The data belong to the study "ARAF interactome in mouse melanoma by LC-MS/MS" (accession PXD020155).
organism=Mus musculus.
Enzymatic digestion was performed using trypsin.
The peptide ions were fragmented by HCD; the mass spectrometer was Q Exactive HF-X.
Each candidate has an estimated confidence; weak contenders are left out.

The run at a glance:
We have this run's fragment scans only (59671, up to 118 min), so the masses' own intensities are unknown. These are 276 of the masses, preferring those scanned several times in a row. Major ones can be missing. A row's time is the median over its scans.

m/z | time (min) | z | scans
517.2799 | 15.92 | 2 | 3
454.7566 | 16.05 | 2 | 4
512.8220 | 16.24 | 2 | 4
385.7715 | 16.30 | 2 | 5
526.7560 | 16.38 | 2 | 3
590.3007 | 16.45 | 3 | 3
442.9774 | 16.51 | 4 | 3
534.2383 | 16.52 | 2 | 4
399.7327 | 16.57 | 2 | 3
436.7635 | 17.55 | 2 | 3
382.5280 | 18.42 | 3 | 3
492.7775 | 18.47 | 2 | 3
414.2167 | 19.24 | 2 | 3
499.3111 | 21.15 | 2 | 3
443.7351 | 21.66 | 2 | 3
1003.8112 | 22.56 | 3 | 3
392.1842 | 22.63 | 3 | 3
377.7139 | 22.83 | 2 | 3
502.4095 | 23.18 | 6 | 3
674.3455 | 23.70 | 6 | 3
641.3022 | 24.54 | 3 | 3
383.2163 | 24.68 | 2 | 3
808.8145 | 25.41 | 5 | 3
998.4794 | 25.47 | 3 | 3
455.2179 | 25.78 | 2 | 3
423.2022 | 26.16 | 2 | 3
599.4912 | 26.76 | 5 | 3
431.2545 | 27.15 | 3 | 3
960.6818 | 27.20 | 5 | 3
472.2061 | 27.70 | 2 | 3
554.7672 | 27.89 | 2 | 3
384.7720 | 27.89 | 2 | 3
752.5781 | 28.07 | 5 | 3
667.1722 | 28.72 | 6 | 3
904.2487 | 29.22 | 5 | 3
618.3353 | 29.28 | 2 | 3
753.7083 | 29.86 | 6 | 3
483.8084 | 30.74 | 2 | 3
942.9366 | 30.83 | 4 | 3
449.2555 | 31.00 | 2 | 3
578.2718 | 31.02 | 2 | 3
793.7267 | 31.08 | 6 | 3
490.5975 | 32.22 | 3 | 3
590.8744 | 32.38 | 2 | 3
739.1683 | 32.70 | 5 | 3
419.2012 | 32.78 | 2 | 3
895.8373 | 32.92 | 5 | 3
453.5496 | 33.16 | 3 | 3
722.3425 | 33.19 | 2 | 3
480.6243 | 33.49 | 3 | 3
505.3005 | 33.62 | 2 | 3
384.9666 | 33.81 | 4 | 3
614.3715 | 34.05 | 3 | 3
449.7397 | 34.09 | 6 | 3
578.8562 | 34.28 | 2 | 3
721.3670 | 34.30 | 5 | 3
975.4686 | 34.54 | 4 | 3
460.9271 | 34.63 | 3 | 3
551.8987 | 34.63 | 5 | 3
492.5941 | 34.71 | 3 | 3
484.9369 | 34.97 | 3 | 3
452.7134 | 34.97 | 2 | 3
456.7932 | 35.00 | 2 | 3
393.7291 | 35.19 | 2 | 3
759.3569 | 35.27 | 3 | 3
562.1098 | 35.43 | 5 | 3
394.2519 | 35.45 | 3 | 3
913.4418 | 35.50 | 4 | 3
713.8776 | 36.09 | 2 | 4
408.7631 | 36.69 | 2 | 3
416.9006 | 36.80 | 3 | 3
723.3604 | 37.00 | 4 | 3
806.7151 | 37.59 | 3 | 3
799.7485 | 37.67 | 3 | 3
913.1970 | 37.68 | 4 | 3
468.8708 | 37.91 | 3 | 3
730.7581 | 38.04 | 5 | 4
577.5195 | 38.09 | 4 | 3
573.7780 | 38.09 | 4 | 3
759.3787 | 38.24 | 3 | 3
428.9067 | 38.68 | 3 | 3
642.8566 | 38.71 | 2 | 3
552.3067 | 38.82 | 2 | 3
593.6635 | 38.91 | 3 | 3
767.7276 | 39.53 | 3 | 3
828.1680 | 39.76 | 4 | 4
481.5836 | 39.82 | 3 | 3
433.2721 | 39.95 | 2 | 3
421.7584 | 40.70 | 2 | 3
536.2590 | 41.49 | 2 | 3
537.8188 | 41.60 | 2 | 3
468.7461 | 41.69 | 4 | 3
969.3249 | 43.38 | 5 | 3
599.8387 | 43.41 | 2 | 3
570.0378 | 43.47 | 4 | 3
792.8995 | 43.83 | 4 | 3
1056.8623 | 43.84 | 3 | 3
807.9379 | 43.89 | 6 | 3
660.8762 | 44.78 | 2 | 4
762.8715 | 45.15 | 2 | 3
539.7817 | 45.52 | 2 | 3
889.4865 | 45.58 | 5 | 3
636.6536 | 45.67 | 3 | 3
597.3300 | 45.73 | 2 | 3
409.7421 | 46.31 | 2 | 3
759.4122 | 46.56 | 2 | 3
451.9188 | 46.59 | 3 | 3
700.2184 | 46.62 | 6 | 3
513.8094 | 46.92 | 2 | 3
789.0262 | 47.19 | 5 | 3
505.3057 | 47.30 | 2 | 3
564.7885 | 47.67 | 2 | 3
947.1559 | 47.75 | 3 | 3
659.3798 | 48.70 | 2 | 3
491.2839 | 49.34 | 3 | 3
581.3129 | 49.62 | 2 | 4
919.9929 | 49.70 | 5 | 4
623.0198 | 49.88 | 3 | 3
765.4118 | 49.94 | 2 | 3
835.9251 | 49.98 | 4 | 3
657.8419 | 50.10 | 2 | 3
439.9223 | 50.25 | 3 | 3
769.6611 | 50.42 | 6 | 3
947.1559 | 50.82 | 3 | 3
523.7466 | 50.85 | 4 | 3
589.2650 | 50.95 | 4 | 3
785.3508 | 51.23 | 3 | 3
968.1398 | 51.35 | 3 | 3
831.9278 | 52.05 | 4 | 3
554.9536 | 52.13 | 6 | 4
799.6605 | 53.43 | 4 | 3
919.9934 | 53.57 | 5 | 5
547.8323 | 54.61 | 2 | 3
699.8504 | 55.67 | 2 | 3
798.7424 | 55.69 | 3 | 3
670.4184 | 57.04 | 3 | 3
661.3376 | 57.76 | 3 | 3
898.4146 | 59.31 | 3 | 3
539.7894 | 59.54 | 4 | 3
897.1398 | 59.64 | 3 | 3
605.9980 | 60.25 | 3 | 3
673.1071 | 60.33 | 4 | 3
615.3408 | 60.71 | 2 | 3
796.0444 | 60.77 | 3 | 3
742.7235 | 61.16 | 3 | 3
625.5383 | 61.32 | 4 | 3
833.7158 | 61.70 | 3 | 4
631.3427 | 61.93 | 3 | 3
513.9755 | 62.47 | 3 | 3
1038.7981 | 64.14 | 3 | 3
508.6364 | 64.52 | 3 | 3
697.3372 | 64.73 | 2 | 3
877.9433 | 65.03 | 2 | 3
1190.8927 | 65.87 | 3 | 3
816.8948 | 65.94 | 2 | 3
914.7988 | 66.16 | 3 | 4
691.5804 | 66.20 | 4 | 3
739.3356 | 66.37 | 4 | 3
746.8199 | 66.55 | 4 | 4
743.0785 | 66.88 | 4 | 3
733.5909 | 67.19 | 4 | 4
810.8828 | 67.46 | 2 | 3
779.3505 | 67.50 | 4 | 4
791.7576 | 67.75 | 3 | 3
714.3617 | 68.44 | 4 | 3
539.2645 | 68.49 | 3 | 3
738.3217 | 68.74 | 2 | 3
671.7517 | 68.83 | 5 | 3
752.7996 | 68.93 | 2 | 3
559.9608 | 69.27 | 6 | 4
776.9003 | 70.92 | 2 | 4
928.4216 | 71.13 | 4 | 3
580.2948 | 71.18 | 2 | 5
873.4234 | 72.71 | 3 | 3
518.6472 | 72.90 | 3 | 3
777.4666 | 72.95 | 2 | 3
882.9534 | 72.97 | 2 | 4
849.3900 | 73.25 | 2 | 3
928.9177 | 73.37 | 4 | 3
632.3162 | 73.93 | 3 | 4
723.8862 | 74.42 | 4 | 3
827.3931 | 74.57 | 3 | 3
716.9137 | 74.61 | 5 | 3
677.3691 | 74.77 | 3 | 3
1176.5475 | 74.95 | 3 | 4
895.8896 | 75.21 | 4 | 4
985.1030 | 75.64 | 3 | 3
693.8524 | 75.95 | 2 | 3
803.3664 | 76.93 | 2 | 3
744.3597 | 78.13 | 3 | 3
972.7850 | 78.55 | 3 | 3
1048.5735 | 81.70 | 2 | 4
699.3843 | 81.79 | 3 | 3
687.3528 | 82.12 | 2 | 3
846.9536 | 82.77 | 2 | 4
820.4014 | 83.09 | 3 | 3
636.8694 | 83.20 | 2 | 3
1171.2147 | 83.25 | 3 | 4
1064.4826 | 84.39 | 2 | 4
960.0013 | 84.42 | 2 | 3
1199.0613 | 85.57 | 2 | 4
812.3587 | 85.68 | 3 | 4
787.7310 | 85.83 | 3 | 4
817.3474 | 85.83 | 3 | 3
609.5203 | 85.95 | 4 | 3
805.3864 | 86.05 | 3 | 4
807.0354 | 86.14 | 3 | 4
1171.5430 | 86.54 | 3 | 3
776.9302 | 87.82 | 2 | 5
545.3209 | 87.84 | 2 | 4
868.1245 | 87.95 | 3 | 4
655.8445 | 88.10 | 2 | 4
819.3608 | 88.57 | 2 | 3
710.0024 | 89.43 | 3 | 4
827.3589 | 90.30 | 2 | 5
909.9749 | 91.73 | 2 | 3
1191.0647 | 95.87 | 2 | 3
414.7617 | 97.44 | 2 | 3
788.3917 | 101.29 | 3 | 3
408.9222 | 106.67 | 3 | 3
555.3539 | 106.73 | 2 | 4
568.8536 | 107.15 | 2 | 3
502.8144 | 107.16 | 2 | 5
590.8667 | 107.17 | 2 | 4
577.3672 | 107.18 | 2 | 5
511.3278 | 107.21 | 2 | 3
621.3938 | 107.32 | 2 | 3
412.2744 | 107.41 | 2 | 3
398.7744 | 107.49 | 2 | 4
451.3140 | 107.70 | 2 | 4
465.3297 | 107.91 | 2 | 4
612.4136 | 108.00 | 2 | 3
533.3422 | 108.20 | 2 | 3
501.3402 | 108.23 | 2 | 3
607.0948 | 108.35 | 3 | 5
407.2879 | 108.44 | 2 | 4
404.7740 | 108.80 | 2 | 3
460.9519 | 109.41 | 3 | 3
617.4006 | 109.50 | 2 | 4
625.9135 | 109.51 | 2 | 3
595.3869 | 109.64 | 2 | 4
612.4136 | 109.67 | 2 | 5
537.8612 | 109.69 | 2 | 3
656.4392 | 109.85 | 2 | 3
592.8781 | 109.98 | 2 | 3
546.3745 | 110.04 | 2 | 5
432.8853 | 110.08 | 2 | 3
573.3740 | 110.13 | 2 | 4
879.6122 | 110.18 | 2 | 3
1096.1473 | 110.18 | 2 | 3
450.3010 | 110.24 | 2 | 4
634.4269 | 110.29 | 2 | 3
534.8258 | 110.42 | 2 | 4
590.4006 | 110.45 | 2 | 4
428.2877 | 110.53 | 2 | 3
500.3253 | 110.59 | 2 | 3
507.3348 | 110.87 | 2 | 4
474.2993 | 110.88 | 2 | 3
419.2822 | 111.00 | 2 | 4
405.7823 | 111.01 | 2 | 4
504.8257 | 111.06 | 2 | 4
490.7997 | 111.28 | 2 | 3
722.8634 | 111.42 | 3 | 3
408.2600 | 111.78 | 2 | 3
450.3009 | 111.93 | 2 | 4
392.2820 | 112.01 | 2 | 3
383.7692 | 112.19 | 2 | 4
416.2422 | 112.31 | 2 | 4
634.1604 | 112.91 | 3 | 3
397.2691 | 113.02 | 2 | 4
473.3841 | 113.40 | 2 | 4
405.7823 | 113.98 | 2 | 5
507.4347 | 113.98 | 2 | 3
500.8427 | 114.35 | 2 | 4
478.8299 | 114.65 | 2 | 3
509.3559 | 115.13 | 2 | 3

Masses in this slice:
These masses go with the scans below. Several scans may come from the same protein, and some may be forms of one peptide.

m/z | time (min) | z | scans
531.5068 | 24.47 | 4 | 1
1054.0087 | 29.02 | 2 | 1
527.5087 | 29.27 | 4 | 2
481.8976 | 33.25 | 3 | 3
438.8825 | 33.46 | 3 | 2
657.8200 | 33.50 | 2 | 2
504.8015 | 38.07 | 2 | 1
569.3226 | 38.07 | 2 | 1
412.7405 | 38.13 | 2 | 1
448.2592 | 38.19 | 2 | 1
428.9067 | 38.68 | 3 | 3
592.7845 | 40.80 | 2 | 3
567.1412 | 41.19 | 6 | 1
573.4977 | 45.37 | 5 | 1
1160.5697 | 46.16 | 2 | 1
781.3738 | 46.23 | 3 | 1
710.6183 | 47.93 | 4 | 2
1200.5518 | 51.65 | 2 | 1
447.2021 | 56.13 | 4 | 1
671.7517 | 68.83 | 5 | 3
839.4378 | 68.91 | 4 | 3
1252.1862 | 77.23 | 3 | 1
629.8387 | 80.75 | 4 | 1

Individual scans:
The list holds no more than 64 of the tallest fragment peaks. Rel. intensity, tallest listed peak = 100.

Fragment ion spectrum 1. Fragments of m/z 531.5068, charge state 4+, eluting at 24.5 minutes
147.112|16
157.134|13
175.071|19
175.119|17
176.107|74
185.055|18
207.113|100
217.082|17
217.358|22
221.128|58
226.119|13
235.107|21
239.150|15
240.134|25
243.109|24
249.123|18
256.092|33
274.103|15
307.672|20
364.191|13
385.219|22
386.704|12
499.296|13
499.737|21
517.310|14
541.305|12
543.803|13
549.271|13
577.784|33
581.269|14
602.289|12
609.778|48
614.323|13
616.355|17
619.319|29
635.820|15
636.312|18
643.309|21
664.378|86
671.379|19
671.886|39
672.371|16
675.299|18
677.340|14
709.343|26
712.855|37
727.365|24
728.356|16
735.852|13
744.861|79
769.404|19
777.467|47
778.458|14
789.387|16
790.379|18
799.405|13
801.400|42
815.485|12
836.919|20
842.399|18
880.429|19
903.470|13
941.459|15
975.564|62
First choice: FTDSAIAM[Oxidation]NSKVN[Deamidated]GEHKEK
Probability correct: 95%
Ions assigned: y13^2 at 744.861, a2 at 221.128, y14^2 at 801.400, y13-CH4SO^2 at 712.855, DSA-H2O internal at 256.092, y12^2 at 709.343, y6 at 727.365, y15^2 at 836.919, y14-CH4SO^2 at 769.404, y16^2 at 880.429, y7 at 842.399, b2 at 249.123, y1 at 147.112, DSA internal at 274.103, y11^2 at 635.820, y8 at 941.459, y12-CH4SO^2 at 677.340, y6^2 at 364.191, y13-H2O^2 at 735.852, y4 at 541.305

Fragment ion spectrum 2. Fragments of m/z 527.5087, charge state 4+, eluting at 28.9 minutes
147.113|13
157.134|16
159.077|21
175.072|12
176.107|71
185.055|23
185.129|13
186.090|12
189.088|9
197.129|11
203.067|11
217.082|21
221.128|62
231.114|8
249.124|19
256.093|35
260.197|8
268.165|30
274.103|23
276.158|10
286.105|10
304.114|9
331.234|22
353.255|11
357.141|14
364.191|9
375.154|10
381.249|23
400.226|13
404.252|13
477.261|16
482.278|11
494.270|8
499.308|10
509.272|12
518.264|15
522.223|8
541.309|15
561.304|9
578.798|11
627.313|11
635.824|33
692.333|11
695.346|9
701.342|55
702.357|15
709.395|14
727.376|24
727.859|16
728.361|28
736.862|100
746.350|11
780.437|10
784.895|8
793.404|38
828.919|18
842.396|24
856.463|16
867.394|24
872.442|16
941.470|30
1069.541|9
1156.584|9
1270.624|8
Compared with scan 1, this peptide measures about 15.99 Da lighter. Recurring here: scan 1's b2, y1, y4, y6, y6^2, y7, y8 and y11^2. Moved by the same mass, divided by the ion's charge: that scan's y12^2 to 701.342, y13^2 to 736.862, y14^2 to 793.404, y15^2 to 828.919, y16^2 to 872.442.
First choice: FTDSAIAMNSKVN[Deamidated]GEHKEK
Probability correct: 99%
Ions assigned: y13^2 at 736.862, a2 at 221.128, y12^2 at 701.342, y14^2 at 793.404, DSA-H2O internal at 256.093, y11^2 at 635.824, y8 at 941.470, y13-NH3^2 at 728.361, y7 at 842.396, y6 at 727.376, DSA internal at 274.103, DS-H2O internal at 185.055, TD internal at 217.082, SA internal at 159.077, b2 at 249.124, y15^2 at 828.919, y13-H2O^2 at 727.859, y16^2 at 872.442, AI-CO internal at 157.134, y4 at 541.309, y1 at 147.113, y3 at 404.252, AI internal at 185.129, DS-CO internal at 175.072, y12-H2O^2 at 692.333, y11-NH3^2 at 627.313, y10^2 at 578.798, DS internal at 203.067, y2 at 276.158, TDS-H2O internal at 286.105, TDSA internal at 375.154, y6^2 at 364.191, TD-CO internal at 189.088, y10 at 1156.584, TDS internal at 304.114, b5 at 522.223, y14-NH3^2 at 784.895, y11 at 1270.624, b2-H2O at 231.114

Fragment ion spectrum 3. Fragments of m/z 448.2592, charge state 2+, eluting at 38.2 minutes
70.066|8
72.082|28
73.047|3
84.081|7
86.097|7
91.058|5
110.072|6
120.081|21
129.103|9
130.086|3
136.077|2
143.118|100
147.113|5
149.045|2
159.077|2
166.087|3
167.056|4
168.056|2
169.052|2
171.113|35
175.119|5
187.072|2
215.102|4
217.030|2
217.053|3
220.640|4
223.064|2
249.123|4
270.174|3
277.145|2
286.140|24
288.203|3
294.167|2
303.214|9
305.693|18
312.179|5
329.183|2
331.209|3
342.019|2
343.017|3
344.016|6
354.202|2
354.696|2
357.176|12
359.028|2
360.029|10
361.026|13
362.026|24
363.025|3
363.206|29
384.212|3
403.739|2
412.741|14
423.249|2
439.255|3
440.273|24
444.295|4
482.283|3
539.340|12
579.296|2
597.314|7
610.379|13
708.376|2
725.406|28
First choice: AVDAVHRK
Probability correct: 99%
Ions assigned: a2 at 143.118, b2 at 171.113, y6^2 at 363.206, imm(V) at 72.082, y6 at 725.406, b3 at 286.140, y3 at 440.273, y5^2 at 305.693, y7^2 at 412.741, y5 at 610.379, y4 at 539.340, b4 at 357.176, y1-H2O at 129.103, y2 at 303.214, imm(K-NH3) at 84.081, imm(H) at 110.072, y1 at 147.113, VD internal at 215.102, precursor-H2O^2 at 439.255, y4^2 at 270.174, y1-NH3 at 130.086, DA internal at 187.072, y6-NH3 at 708.376, DA-CO internal at 159.077, y7-H2O^2 at 403.739, HR internal at 294.167, a4 at 329.183, y6-H2O^2 at 354.202, y3-NH3 at 423.249, y6-NH3^2 at 354.696

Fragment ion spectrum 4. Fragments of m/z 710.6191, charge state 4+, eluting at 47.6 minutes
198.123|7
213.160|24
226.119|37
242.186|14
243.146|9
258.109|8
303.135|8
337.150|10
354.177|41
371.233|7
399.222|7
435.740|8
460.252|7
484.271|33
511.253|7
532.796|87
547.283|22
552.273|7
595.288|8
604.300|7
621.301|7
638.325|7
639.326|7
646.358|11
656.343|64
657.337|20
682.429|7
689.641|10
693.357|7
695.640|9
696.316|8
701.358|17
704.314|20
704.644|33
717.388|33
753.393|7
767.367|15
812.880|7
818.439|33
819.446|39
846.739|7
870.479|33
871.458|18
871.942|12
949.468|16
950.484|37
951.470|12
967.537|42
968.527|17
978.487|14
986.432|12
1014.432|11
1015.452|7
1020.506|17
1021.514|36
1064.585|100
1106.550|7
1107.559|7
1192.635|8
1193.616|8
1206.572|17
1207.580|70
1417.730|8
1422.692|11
First choice: [Acetyl]-M[Oxidation]LKPQPPQQTSQPQQPPPTQQAVAR
Probability correct: 90%
Ions assigned: y10 at 1064.585, y10^2 at 532.796, b5 at 656.343, y9 at 967.537, PQQ internal at 354.177, y9-NH3 at 950.484, y9^2 at 484.271, y8 at 870.479, b8 at 978.487, b12 at 1422.692, y8^2 at 435.740, b2 at 303.135, y13 at 1417.730, y11 at 1192.635, b4-NH3 at 511.253, b5-NH3 at 639.326, b10^2 at 604.300, PPQQT internal at 552.273, b6 at 753.393, b9+i at 1107.559, b5-H2O at 638.325, b9 at 1106.550

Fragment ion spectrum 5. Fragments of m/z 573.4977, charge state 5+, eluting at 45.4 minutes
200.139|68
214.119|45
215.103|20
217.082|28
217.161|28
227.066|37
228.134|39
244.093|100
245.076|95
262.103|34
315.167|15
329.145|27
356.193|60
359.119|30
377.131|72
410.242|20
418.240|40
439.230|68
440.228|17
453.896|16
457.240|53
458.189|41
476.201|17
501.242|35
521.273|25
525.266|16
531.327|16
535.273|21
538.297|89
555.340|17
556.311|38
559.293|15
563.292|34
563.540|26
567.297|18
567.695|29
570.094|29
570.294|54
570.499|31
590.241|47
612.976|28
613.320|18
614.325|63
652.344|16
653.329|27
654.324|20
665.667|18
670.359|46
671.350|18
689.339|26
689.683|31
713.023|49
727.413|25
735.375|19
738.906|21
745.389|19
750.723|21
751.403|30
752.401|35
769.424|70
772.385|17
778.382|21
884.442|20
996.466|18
First choice: RGAESILAASAPPQHQERPGAVAIGSVR plus a calcium ion in place of two protons (+37.947 Da), site not determined
Probability correct: 40%
Also possible: something unlisted - 60%
Ions assigned: b6 at 614.325, precursor-NH3^5+i at 570.294, y21^3 at 713.023, y4 at 418.240, b5 at 501.242, precursor-NH3^5+2i at 570.499, precursor-NH3^5 at 570.094, y17^3 at 612.976, y13^2 at 689.339, b7 at 727.413, y22^3 at 750.723, b23^3 at 778.382, b15-NH3^2 at 735.375, y19^3 at 665.667, y5 at 531.327

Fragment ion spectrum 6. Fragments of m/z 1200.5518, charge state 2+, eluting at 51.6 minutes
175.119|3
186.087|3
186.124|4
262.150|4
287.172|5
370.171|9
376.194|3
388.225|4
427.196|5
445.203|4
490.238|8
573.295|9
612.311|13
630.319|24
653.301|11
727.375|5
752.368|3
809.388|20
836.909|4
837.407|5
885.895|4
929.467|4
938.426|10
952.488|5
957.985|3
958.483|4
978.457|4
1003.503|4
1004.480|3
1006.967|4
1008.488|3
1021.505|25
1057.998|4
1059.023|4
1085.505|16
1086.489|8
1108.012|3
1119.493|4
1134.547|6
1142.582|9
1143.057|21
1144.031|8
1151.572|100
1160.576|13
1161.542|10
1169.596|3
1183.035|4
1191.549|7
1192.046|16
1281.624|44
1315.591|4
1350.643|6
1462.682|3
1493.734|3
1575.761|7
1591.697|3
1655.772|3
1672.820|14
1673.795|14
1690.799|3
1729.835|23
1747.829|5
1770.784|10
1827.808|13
First choice: GQTTGKGPPQS[Phospho]PVFEGVYNNSR
Probability correct: 99%
Ions assigned: precursor-H3PO4^2 at 1151.572, y11 at 1281.624, b11-H3PO4 at 1021.505, b7 at 630.319, y16-H3PO4 at 1729.835, y7 at 809.388, precursor-NH3^2 at 1192.046, y9 at 1085.505, y15-H3PO4 at 1672.820, b7-H2O at 612.311, y16 at 1827.808, y5 at 653.301, y8 at 938.426, y15 at 1770.784, b4-H2O at 370.171, b6 at 573.295, y4 at 490.238, precursor-H2O^2 at 1191.549, y14-H3PO4 at 1575.761, y12-H3PO4 at 1350.643, TGK internal at 287.172, b8 at 727.375, b10 at 952.488, b5-H2O at 427.196, y15-H3PO4^2+i at 837.407, b13 at 1315.591, y20-H3PO4^2 at 1059.023, y2 at 262.150, y18-H3PO4^2+i at 958.483, b11 at 1119.493, y17^2 at 978.457, y15-H3PO4^2 at 836.909, GK internal at 186.124, y18^2 at 1006.967, y17-H3PO4^2 at 929.467, b5 at 445.203, y15^2 at 885.895, y3 at 376.194, y19-H3PO4^2 at 1008.488, b2 at 186.087, y20^2 at 1108.012, b14 at 1462.682, y1 at 175.119, y6 at 752.368, b15-H3PO4 at 1493.734, b15 at 1591.697, y18-H3PO4^2 at 957.985

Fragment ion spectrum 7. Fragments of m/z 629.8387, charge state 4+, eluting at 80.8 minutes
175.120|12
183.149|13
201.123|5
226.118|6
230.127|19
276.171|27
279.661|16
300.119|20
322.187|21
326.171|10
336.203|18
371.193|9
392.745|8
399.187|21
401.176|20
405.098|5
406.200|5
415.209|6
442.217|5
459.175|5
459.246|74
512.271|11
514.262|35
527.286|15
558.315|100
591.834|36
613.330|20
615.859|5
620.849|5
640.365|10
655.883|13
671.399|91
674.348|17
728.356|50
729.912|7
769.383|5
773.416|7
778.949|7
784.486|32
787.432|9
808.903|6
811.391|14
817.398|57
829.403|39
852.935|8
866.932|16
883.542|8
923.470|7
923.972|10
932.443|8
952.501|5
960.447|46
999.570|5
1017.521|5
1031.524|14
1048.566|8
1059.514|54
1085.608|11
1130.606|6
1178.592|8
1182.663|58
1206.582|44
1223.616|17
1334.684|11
First choice: REDIVDTMVFKPSDVLLVHFR
Probability correct: 99%
Ions assigned: y4 at 558.315, y5 at 671.399, y3 at 459.246, y10 at 1182.663, b14^2 at 817.398, b9 at 1059.514, b6 at 728.356, b8 at 960.447, b10 at 1206.582, b7 at 829.403, y10^2 at 591.834, b4 at 514.262, y6 at 784.486, FK internal at 276.171, y2 at 322.187, PSDV internal at 399.187, b5 at 613.330, b3 at 401.176, PSD internal at 300.119, y3^2 at 230.127, y5^2 at 336.203, y4^2 at 279.661, b15^2 at 866.932, b7-H2O at 811.391, a9 at 1031.524, y11^2 at 655.883, y1 at 175.120, y9 at 1085.608, PSDVL internal at 512.271, b11 at 1334.684, b16^2+i at 923.972, y6^2 at 392.745, a10 at 1178.592, b16^2 at 923.470, y13^2 at 778.949, b7^2 at 415.209, y3-NH3 at 442.217, b7-H2O^2 at 406.200, y16^2 at 952.501

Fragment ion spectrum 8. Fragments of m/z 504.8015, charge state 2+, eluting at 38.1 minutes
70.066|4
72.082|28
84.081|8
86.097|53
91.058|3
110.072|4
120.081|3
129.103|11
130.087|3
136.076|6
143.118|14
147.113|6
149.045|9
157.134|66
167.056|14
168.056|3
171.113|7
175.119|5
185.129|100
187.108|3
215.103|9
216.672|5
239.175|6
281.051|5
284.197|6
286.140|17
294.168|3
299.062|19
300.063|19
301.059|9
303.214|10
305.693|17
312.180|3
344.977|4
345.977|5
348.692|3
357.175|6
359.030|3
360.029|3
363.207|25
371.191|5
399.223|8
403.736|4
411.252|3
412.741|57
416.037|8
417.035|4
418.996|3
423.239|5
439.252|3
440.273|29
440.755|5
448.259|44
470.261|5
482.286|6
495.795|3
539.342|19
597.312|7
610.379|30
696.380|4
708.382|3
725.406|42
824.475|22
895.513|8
Against scan 3, this peptide measures about 113.08 Da heavier. Shared peaks include that scan's y2, y3, y4, y5, y5^2, y6, y6^2 and y7^2. Shifted by that mass: that scan's b2 to 284.197 (b3 here), b3 to 399.223 (b4 here), b4 to 470.261 (b5 here).
First choice: LAVDAVHRK
Probability correct: 99%
Ions assigned: b2 at 185.129, a2 at 157.134, y7^2 at 412.741, imm(L/I) at 86.097, y8^2 at 448.259, y6 at 725.406, y5 at 610.379, y3 at 440.273, imm(V) at 72.082, y6^2 at 363.207, y7 at 824.475, y4 at 539.342, y5^2 at 305.693, AVD internal at 286.140, AV-CO internal at 143.118, y1-H2O at 129.103, y2 at 303.214, VD internal at 215.103, y8 at 895.513, b4 at 399.223, imm(K-NH3) at 84.081, AV internal at 171.113, y1 at 147.113, AVDA internal at 357.175, b3 at 284.197, b5 at 470.261, y7-H2O^2 at 403.736, imm(H) at 110.072, y1-NH3 at 130.087, precursor-H2O^2 at 495.795, y6-NH3 at 708.382, y8-H2O^2 at 439.252, VD-CO internal at 187.108, HR internal at 294.168

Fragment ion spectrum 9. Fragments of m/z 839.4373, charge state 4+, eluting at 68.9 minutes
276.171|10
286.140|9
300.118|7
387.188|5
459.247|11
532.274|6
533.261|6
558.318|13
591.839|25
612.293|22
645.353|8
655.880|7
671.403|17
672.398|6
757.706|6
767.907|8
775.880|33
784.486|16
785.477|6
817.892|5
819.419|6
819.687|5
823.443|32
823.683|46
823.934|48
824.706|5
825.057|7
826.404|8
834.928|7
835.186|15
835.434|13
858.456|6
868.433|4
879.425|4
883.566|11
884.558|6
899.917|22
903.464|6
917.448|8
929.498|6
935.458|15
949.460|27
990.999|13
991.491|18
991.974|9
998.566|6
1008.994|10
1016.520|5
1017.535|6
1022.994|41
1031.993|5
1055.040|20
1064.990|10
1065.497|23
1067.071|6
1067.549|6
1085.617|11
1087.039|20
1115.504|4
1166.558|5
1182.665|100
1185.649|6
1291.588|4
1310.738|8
Compared with scan 7, this peptide measures about 838.39 Da heavier. The peaks in common include that scan's y3, y4, y5, y6, y9, y10, y10^2 and y11^2.
First choice: ASEPAGGPRREDIVDTM[Oxidation]VFKPSDVLLVHFR
Probability correct: 90%
Ions assigned: y10 at 1182.665, b19^2 at 1022.994, b15^2 at 775.880, precursor-CH4SO^4 at 823.443, b18^2 at 949.460, y10^2 at 591.839, b17^2 at 899.917, b12^2 at 612.293, b20^2 at 1087.039, y5 at 671.403, y6 at 784.486, precursor-NH3^4 at 835.186, precursor-NH3^4+i at 835.434, y4 at 558.318, y7 at 883.566, y3 at 459.247, y9 at 1085.617, FK internal at 276.171, b16^2 at 826.404, y11 at 1310.738, y11^2 at 655.880, PSD internal at 300.118, precursor-H2O^4 at 834.928, y8 at 998.566, b16-NH3^2 at 817.892

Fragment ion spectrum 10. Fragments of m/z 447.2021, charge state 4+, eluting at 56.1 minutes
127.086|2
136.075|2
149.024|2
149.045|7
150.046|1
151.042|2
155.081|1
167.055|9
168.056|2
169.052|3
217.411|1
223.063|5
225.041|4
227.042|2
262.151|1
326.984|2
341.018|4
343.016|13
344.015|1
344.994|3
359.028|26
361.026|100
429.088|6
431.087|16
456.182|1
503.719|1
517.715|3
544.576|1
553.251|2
First choice: no reliable match

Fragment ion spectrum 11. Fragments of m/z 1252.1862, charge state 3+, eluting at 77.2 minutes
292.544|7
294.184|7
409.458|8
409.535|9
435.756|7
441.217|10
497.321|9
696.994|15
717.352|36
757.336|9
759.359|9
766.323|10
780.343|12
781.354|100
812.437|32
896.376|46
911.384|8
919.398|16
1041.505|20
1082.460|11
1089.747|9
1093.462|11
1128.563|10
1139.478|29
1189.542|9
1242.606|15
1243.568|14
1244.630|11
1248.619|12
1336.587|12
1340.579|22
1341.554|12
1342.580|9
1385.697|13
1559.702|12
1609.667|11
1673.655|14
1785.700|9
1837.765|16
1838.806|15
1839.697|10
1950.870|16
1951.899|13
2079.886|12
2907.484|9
First choice: VLQRWEGGDSNSDDYDLESDMSNGWDPNEM[Oxidation]FK via the M+2 peak
Probability correct: 98%
Ions assigned: y6 at 781.354, y7 at 896.376, b6 at 812.437, y9 at 1139.478, y11 at 1340.579, b9 at 1041.505, b16^2 at 919.398, b16 at 1837.765, b17 at 1950.870, b11 at 1242.606, y14 at 1673.655, b14^2 at 780.343, b18 at 2079.886, b14 at 1559.702, y14-CH4SO at 1609.667, y8 at 1082.460, y3 at 441.217, b10 at 1128.563, b4 at 497.321, y15-NH3 at 1785.700, y2 at 294.184

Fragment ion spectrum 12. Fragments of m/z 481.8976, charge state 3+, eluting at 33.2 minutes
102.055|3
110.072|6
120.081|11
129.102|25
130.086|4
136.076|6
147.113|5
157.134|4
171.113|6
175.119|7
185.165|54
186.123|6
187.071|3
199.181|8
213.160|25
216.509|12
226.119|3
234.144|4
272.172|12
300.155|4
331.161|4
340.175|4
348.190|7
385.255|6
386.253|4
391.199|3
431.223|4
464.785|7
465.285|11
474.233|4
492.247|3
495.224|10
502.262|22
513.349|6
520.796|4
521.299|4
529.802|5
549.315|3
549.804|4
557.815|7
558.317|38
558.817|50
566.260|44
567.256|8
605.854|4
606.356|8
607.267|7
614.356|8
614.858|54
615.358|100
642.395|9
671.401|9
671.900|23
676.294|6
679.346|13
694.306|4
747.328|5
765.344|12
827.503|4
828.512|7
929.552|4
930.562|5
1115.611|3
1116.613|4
First choice: DKFTDSAIAM[Oxidation]NSK
Probability correct: 99%
Ions assigned: y5 at 566.260, y1-H2O at 129.102, y5-CH4SO at 502.262, y6 at 679.346, b7 at 765.344, imm(F) at 120.081, y4 at 495.224, y3 at 348.190, b6-H2O at 676.294, y1 at 147.113, b7-H2O at 747.328, y4-CH4SO at 431.223, y6^2 at 340.175, y2 at 234.144, b4-H2O at 474.233, b6 at 694.306, y3-NH3 at 331.161, y1-NH3 at 130.086, b2-H2O at 226.119, b4 at 492.247, b3 at 391.199

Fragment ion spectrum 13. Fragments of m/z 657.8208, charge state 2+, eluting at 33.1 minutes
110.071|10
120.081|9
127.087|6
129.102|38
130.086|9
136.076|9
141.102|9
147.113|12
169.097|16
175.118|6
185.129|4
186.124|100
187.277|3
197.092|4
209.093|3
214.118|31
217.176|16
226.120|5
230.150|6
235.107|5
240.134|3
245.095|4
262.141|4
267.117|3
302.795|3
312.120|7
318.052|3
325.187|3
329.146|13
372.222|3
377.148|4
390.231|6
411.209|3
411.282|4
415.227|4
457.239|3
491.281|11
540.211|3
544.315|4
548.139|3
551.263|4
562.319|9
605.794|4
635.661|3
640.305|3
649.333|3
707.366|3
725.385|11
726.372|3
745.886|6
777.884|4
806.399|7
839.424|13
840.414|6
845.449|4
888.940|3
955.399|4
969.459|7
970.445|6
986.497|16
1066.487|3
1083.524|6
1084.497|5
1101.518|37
First choice: NVDFNYATKDK
Probability correct: 99%
Ions assigned: a2 at 186.124, y1-H2O at 129.102, y9 at 1101.518, b2 at 214.118, y8 at 986.497, b3 at 329.146, y7 at 839.424, y1 at 147.113, y6 at 725.385, y4 at 491.281, y5 at 562.319, imm(F) at 120.081, y1-NH3 at 130.086, imm(Y) at 136.076, b3-NH3 at 312.120, y8-NH3 at 969.459, TK internal at 230.150, y3 at 390.231, y9-NH3 at 1084.497, YA internal at 235.107, y9^2 at 551.263, y2 at 262.141, b2-NH3 at 197.092, y5-H2O at 544.315, DFN internal at 377.148, DFNY internal at 540.211, y7-H2O^2 at 411.209, y6-H2O at 707.366, y3-H2O at 372.222

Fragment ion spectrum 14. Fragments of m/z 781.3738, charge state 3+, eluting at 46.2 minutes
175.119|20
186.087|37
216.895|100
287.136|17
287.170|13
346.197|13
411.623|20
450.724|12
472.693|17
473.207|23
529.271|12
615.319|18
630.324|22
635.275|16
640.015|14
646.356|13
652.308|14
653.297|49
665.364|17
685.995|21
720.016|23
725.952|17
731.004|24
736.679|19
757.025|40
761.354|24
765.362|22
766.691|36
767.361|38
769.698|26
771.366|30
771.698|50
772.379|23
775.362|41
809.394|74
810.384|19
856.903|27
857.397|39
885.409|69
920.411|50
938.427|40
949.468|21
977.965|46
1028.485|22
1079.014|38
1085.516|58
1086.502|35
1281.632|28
First choice: no confident match

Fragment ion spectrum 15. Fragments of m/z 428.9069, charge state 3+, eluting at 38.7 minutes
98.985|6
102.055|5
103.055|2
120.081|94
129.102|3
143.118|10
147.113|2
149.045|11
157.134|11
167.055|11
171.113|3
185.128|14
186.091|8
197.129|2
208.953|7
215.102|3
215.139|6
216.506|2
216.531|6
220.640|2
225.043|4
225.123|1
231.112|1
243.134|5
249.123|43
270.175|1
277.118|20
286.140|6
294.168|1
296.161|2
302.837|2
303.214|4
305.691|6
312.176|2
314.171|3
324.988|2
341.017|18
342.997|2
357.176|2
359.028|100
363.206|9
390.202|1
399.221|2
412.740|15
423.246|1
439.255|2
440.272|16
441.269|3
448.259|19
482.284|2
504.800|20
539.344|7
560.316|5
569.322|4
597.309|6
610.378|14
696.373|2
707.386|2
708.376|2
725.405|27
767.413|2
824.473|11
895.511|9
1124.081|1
Against scan 8, the neutral mass is about 276.11 Da heavier. Shared peaks include scan 8's y5, y5^2, y6, y6^2, y7, y7^2, y8 and y8^2.
First choice: FELAVDAVHRK
Probability correct: 99%
Ions assigned: imm(F) at 120.081, a2 at 249.123, y6 at 725.405, b2 at 277.118, y9^2 at 504.800, y8^2 at 448.259, y3 at 440.272, y7^2 at 412.740, LA internal at 185.128, y5 at 610.378, LA-CO internal at 157.134, y7 at 824.473, AV-CO internal at 143.118, y6^2 at 363.206, y8 at 895.511, y4 at 539.344, EL-CO internal at 215.139, y5^2 at 305.691, AVD internal at 286.140, EL internal at 243.134, imm(E) at 102.055, y2 at 303.214, y10^2 at 569.322, AV internal at 171.113, VD internal at 215.102, ELA internal at 314.171, y1-H2O at 129.102, y6-NH3 at 708.376, y1 at 147.113, y3^2 at 220.640, AVDA internal at 357.176, ELA-H2O internal at 296.161, y8-H2O^2 at 439.255, LAVD internal at 399.221, EL-H2O internal at 225.123, HR internal at 294.168, b3 at 390.202, y3-NH3 at 423.246, y4^2 at 270.175

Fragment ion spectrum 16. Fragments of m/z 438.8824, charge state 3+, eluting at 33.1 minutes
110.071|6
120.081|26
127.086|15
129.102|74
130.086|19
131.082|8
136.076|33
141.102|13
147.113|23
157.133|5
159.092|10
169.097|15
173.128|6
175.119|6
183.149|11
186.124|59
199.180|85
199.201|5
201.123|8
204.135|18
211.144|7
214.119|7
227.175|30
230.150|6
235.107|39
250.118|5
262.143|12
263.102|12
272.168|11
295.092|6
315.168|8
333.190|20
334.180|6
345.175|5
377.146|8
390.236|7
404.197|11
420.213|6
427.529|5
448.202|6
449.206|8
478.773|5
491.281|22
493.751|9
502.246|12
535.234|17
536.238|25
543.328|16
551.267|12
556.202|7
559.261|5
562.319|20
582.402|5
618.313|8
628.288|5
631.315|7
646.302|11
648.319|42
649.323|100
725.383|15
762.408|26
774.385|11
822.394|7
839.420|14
The same neutral mass as scan 13, at another charge and at about the same time. Shared peaks include scan 13's y1, y2, y3, y4, y5, y6, y7 and y9^2.
First choice: NVDFNYATKDK
Probability correct: 99%
Ions assigned: y1-H2O at 129.102, a2 at 186.124, imm(Y) at 136.076, imm(F) at 120.081, y1 at 147.113, y4 at 491.281, y5 at 562.319, y1-NH3 at 130.086, y6 at 725.383, y7 at 839.420, y9^2 at 551.267, y2 at 262.143, y8^2 at 493.751, DFN internal at 377.146, b2 at 214.119, y3 at 390.236, y7-NH3 at 822.394, y7^2 at 420.213, TKD internal at 345.175

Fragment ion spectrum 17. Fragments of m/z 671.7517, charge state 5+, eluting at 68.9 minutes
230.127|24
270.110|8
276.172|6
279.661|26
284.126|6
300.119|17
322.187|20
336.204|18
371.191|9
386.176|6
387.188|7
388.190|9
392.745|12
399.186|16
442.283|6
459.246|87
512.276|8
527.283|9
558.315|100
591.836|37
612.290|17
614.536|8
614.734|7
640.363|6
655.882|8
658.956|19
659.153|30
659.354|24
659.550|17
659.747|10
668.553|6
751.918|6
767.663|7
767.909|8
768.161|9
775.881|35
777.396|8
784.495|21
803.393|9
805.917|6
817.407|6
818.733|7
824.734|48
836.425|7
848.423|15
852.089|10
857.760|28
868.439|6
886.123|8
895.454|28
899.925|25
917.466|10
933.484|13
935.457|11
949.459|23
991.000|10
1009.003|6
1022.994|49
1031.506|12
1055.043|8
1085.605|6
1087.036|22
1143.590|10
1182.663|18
The same neutral mass as scan 9, in a different charge state and at about the same time. The peaks in common include scan 9's b19^2, b20^2, y3, y4, y9, y10, y10^2 and y11^2.
First choice: ASEPAGGPRREDIVDTM[Oxidation]VFKPSDVLLVHFR
Probability correct: 90%
Ions assigned: y4 at 558.315, y3 at 459.246, b19^2 at 1022.994, b23^3 at 824.734, y10^2 at 591.836, b15^2 at 775.881, precursor-CH4SO^5+i at 659.153, b24^3 at 857.760, b25^3 at 895.454, y4^2 at 279.661, b17^2 at 899.925, precursor-CH4SO^5+2i at 659.354, y3^2 at 230.127, b18^2 at 949.459, b20^2 at 1087.036, y2 at 322.187, precursor-CH4SO^5 at 658.956, y10 at 1182.663, y5^2 at 336.204, precursor-CH4SO^5+3i at 659.550, PSD internal at 300.119, b12^2 at 612.290, PSDV internal at 399.186, y6^2 at 392.745, y11^2 at 655.882, PSDVL internal at 512.276, b3-H2O at 270.110, b16-H2O^2 at 817.407, FK internal at 276.172, y7^2 at 442.283, y9 at 1085.605

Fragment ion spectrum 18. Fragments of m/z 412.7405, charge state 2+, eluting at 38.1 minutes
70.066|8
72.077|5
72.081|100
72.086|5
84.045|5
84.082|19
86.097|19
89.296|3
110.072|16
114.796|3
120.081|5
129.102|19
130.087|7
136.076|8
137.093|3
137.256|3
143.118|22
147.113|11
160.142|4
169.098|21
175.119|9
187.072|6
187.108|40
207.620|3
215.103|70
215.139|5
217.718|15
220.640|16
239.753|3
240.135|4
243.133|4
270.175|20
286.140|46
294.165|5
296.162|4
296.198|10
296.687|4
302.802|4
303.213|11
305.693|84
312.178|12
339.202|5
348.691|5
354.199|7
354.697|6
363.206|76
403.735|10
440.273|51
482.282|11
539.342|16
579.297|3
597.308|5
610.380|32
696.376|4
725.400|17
Compared with scan 3, the neutral mass is about 71.04 Da lighter. Shared peaks include scan 3's y2, y3, y4, y4^2, y5, y5^2, y6 and y6^2. Shifted by that mass: that scan's b3 to 215.103 (b2 here), b4 to 286.140 (b3 here).
First choice: VDAVHRK
Probability correct: 99%
Ions assigned: imm(V) at 72.081, y5^2 at 305.693, y6^2 at 363.206, b2 at 215.103, y3 at 440.273, b3 at 286.140, a2 at 187.108, y5 at 610.380, y4^2 at 270.175, y1-H2O at 129.102, imm(K-NH3) at 84.082, y6 at 725.400, y4 at 539.342, imm(H) at 110.072, y2 at 303.213, y1 at 147.113, precursor-H2O^2 at 403.735, y1-NH3 at 130.087, y6-H2O^2 at 354.199, y6-NH3^2 at 354.697, DA internal at 187.072, HR internal at 294.165

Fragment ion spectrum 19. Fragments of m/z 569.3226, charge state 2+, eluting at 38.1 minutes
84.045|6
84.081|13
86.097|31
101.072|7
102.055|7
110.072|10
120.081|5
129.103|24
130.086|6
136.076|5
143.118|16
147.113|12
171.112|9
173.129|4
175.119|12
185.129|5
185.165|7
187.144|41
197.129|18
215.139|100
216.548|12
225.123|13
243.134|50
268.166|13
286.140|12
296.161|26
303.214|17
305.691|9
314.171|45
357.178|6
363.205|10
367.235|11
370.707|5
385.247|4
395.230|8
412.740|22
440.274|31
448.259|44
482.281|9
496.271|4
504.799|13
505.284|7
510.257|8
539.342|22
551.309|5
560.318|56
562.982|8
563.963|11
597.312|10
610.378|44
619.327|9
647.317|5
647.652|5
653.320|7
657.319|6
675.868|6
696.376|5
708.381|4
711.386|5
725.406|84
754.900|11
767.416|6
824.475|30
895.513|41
Relative to scan 8, the neutral mass is about 129.04 Da heavier. The peaks in common include that scan's y5, y5^2, y6, y6^2, y7, y7^2, y8 and y8^2. Shifted by that mass: scan 8's b2 to 314.171 (b3 here).
First choice: ELAVDAVHRK
Probability correct: 99%
Ions assigned: a2 at 215.139, y6 at 725.406, precursor-H2O^2 at 560.318, b2 at 243.134, b3 at 314.171, y8^2 at 448.259, y5 at 610.378, y8 at 895.513, y3 at 440.274, imm(L/I) at 86.097, y7 at 824.475, b3-H2O at 296.161, y1-H2O at 129.103, y7^2 at 412.740, y4 at 539.342, y2 at 303.214, AV-CO internal at 143.118, imm(K-NH3) at 84.081, y9^2 at 504.799, b2-H2O at 225.123, AVD internal at 286.140, y1 at 147.113, imm(H) at 110.072, y6^2 at 363.205, y5^2 at 305.691, AV internal at 171.112, b5-H2O at 510.257, b4-H2O at 395.230, a1 at 102.055, y1-NH3 at 130.086, imm(E-H2O) at 84.045, AVDA internal at 357.178, LA internal at 185.129, b9^2 at 496.271, y6-NH3 at 708.381

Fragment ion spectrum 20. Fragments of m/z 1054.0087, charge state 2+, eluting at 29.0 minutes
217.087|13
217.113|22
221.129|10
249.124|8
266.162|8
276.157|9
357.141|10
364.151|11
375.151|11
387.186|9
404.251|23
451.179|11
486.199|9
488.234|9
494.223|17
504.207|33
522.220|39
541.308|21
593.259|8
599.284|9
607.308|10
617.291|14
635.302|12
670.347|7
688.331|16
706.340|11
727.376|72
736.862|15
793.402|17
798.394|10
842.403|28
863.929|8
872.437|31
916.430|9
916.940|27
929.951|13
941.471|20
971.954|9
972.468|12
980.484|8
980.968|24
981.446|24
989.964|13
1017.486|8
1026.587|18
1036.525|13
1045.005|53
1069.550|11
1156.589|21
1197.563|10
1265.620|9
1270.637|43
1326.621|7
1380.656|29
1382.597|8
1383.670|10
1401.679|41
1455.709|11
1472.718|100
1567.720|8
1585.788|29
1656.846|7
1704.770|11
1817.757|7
Same neutral mass as scan 2, at another charge and at about the same time. Recurring here: scan 2's y6, y7, y8, y10, y11, y13^2, y14^2 and y16^2.
First choice: FTDSAIAMNSKVN[Deamidated]GEHKEK
Probability correct: 99%
Ions assigned: y13 at 1472.718, y6 at 727.376, precursor-H2O^2 at 1045.005, y11 at 1270.637, y12 at 1401.679, b5 at 522.220, b5-H2O at 504.207, y16^2 at 872.437, b13 at 1380.656, y14 at 1585.788, y7 at 842.403, b18^2 at 980.968, y3 at 404.251, y4 at 541.308, y10 at 1156.589, y8 at 941.471, a5 at 494.223, y14^2 at 793.402, b7-H2O at 688.331, y13^2 at 736.862, b6-H2O at 617.291, y17^2 at 929.951, b6 at 635.302, b7 at 706.340, y13-NH3 at 1455.709, b4 at 451.179, y9 at 1069.550, TDSA internal at 375.151, b3 at 364.151, a6 at 607.308, y12-H2O at 1383.670, a2 at 221.129, b18-H2O^2 at 971.954, b17^2 at 916.430, b12 at 1265.620, DSAI internal at 387.186, y2 at 276.157, y18^2 at 980.484, y16-NH3^2 at 863.929, HK internal at 266.162, b2 at 249.124, y15 at 1656.846, y5 at 670.347

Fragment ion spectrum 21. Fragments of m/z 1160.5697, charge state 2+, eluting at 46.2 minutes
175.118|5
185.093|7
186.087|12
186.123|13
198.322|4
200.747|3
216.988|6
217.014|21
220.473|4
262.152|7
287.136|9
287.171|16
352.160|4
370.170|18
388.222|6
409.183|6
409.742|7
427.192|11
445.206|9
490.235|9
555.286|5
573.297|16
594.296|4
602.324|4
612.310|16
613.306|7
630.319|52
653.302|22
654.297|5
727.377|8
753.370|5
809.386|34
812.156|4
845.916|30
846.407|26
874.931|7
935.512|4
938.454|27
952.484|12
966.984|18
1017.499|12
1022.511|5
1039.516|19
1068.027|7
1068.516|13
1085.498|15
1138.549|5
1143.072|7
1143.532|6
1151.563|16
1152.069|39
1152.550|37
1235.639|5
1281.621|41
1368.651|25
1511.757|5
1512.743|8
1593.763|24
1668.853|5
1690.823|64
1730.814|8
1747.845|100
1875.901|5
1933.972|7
Compared with scan 6, the neutral mass is about 79.96 Da lighter. Recurring here: that scan's b10, y1, y2, y4, y5, y7, y9 and y11. Moved by the same mass, divided by the ion's charge: scan 6's b11 to 1039.516, b13 to 1235.639, b15 to 1511.757, y15 to 1690.823, y15^2 to 845.916.
First choice: GQTTGKGPPQSPVFEGVYNNSR
Probability correct: 99%
Ions assigned: y16 at 1747.845, y15 at 1690.823, b7 at 630.319, y11 at 1281.621, precursor-NH3^2 at 1152.069, y7 at 809.386, y15^2 at 845.916, y17^2 at 938.454, y12 at 1368.651, y14 at 1593.763, y5 at 653.302, b11 at 1039.516, b4-H2O at 370.170, y18^2 at 966.984, precursor-H2O^2 at 1151.563, b7-H2O at 612.310, b6 at 573.297, TGK internal at 287.171, y9 at 1085.498, GK internal at 186.123, b2 at 186.087, y19^2 at 1017.499, b10 at 952.484, b5-H2O at 427.192, b5 at 445.206, b3 at 287.136, y4 at 490.235, b8 at 727.377, y16-NH3 at 1730.814, y20^2 at 1068.027, SP internal at 185.093, b7-NH3 at 613.306, y2 at 262.152, b6-H2O at 555.286, y1 at 175.118, b15 at 1511.757, b13 at 1235.639, y17 at 1875.901, a7 at 602.324

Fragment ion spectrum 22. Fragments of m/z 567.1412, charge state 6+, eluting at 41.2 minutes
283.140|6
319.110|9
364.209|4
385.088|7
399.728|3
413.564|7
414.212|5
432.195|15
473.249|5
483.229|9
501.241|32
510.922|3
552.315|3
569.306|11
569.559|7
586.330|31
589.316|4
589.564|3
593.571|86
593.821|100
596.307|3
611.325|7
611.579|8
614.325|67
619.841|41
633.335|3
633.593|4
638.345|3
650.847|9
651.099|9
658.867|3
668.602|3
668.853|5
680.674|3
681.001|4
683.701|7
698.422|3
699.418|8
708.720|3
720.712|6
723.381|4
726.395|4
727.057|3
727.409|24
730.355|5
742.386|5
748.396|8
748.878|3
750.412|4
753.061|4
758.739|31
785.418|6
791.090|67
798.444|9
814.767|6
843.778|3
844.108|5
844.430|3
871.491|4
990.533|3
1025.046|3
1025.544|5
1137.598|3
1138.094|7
First choice: RGAESILAASAPPQHQERPGAVAIGSVRGQTTGK
Probability correct: 90%
Ions assigned: b6 at 614.325, y23^3 at 791.090, b5 at 501.241, y22^3 at 758.739, a6 at 586.330, b7 at 727.409, b5-H2O at 483.229, b8 at 798.444, a7 at 699.418, b13^2 at 611.325, y20^3 at 683.701, y22^2+i at 1138.094, y24^3 at 814.767, b4 at 414.212, y25^3+i at 844.108, y20^2+i at 1025.544, a5 at 473.249, b7^2 at 364.209, y21^3 at 726.395, y20^2 at 1025.046, y10 at 990.533, y22^2 at 1137.598, b6-H2O at 596.307, b8^2 at 399.728, y25^3 at 843.778, y11^2 at 552.315

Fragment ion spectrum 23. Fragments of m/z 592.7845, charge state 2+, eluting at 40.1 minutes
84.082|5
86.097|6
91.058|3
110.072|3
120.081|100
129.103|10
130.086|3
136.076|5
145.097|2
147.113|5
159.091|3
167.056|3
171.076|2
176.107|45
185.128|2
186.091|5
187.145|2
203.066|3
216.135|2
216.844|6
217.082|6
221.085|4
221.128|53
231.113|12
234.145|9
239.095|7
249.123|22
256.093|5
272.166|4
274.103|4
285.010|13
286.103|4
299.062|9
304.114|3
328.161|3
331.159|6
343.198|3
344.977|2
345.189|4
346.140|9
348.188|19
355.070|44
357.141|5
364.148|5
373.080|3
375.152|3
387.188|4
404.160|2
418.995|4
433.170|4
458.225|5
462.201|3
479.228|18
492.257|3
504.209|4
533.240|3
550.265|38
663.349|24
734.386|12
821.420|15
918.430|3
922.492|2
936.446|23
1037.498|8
Relative to scan 12, this peptide measures about 259.12 Da lighter. The peaks in common include that scan's y1, y2 and y3.
First choice: FTDSAIAMNSK
Probability correct: 99%
Ions assigned: imm(F) at 120.081, a2 at 221.128, y5 at 550.265, y6 at 663.349, y9 at 936.446, b2 at 249.123, y3 at 348.188, y4 at 479.228, y8 at 821.420, y7 at 734.386, b2-H2O at 231.113, y1-H2O at 129.103, b3-H2O at 346.140, y2 at 234.145, y10 at 1037.498, imm(L/I) at 86.097, TD internal at 217.082, y3-NH3 at 331.159, DSA-H2O internal at 256.093, imm(K-NH3) at 84.082, y1 at 147.113, b3 at 364.148, TDS-H2O internal at 286.103, DSAI internal at 387.188, b4-H2O at 433.170, DSA internal at 274.103, b5-H2O at 504.209, y4-NH3 at 462.201, TDS internal at 304.114, DS internal at 203.066, TDSA internal at 375.152, y1-NH3 at 130.086, y5-NH3 at 533.240, SAIA internal at 343.198, y9-H2O at 918.430, y2-H2O at 216.135, AMNS internal at 404.160, AI internal at 185.128

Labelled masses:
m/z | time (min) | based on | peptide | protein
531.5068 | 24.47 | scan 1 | FTDSAIAM[Oxidation]NSKVN[Deamidated]GEHKEK | Atxn2l
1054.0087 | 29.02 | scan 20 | FTDSAIAMNSKVN[Deamidated]GEHKEK | Atxn2l
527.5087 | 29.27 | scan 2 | FTDSAIAMNSKVN[Deamidated]GEHKEK | Atxn2l
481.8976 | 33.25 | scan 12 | DKFTDSAIAM[Oxidation]NSK | Atxn2l
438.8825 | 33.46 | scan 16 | NVDFNYATKDK | Atxn2l
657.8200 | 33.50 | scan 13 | NVDFNYATKDK | Atxn2l
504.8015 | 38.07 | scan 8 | LAVDAVHRK | Atxn2l
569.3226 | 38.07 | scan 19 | ELAVDAVHRK | Atxn2l
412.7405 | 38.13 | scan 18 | VDAVHRK | Atxn2l
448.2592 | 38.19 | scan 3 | AVDAVHRK | Atxn2l
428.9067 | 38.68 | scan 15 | FELAVDAVHRK | Atxn2l
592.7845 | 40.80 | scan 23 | FTDSAIAMNSK | Atxn2l
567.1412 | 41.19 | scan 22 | RGAESILAASAPPQHQERPGAVAIGSVRGQTTGK | Atxn2l
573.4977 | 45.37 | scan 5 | RGAESILAASAPPQHQERPGAVAIGSVR, carrying a calcium ion in place of two protons (+37.947 Da) at an undetermined site (only a guess) | Atxn2l, if the peptide is right
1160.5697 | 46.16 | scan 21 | GQTTGKGPPQSPVFEGVYNNSR | Atxn2l
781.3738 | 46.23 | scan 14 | unknown | -
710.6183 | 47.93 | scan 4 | [Acetyl]-M[Oxidation]LKPQPPQQTSQPQQPPPTQQAVAR | Atxn2l
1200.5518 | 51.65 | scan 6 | GQTTGKGPPQS[Phospho]PVFEGVYNNSR | Atxn2l
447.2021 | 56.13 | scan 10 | unknown | -
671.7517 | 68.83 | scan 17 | ASEPAGGPRREDIVDTM[Oxidation]VFKPSDVLLVHFR | Atxn2l
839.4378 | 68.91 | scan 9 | ASEPAGGPRREDIVDTM[Oxidation]VFKPSDVLLVHFR | Atxn2l
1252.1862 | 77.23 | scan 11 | VLQRWEGGDSNSDDYDLESDMSNGWDPNEM[Oxidation]FK via the M+2 peak | Atxn2l
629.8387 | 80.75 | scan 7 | REDIVDTMVFKPSDVLLVHFR | Atxn2l

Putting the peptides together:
- Scans 1, 2, 3, 4, 6, 7, 8, 9, 11, 12, 13, 15, 16, 17, 18, 19, 20, 21, 22 and 23: 15 peptides of Ataxin-2-like protein (Atxn2l, Q7TQH0). These scans cover residues 1-25, 71-120 and 154-256 of its 1049 residues. Scan 5 may belong here too.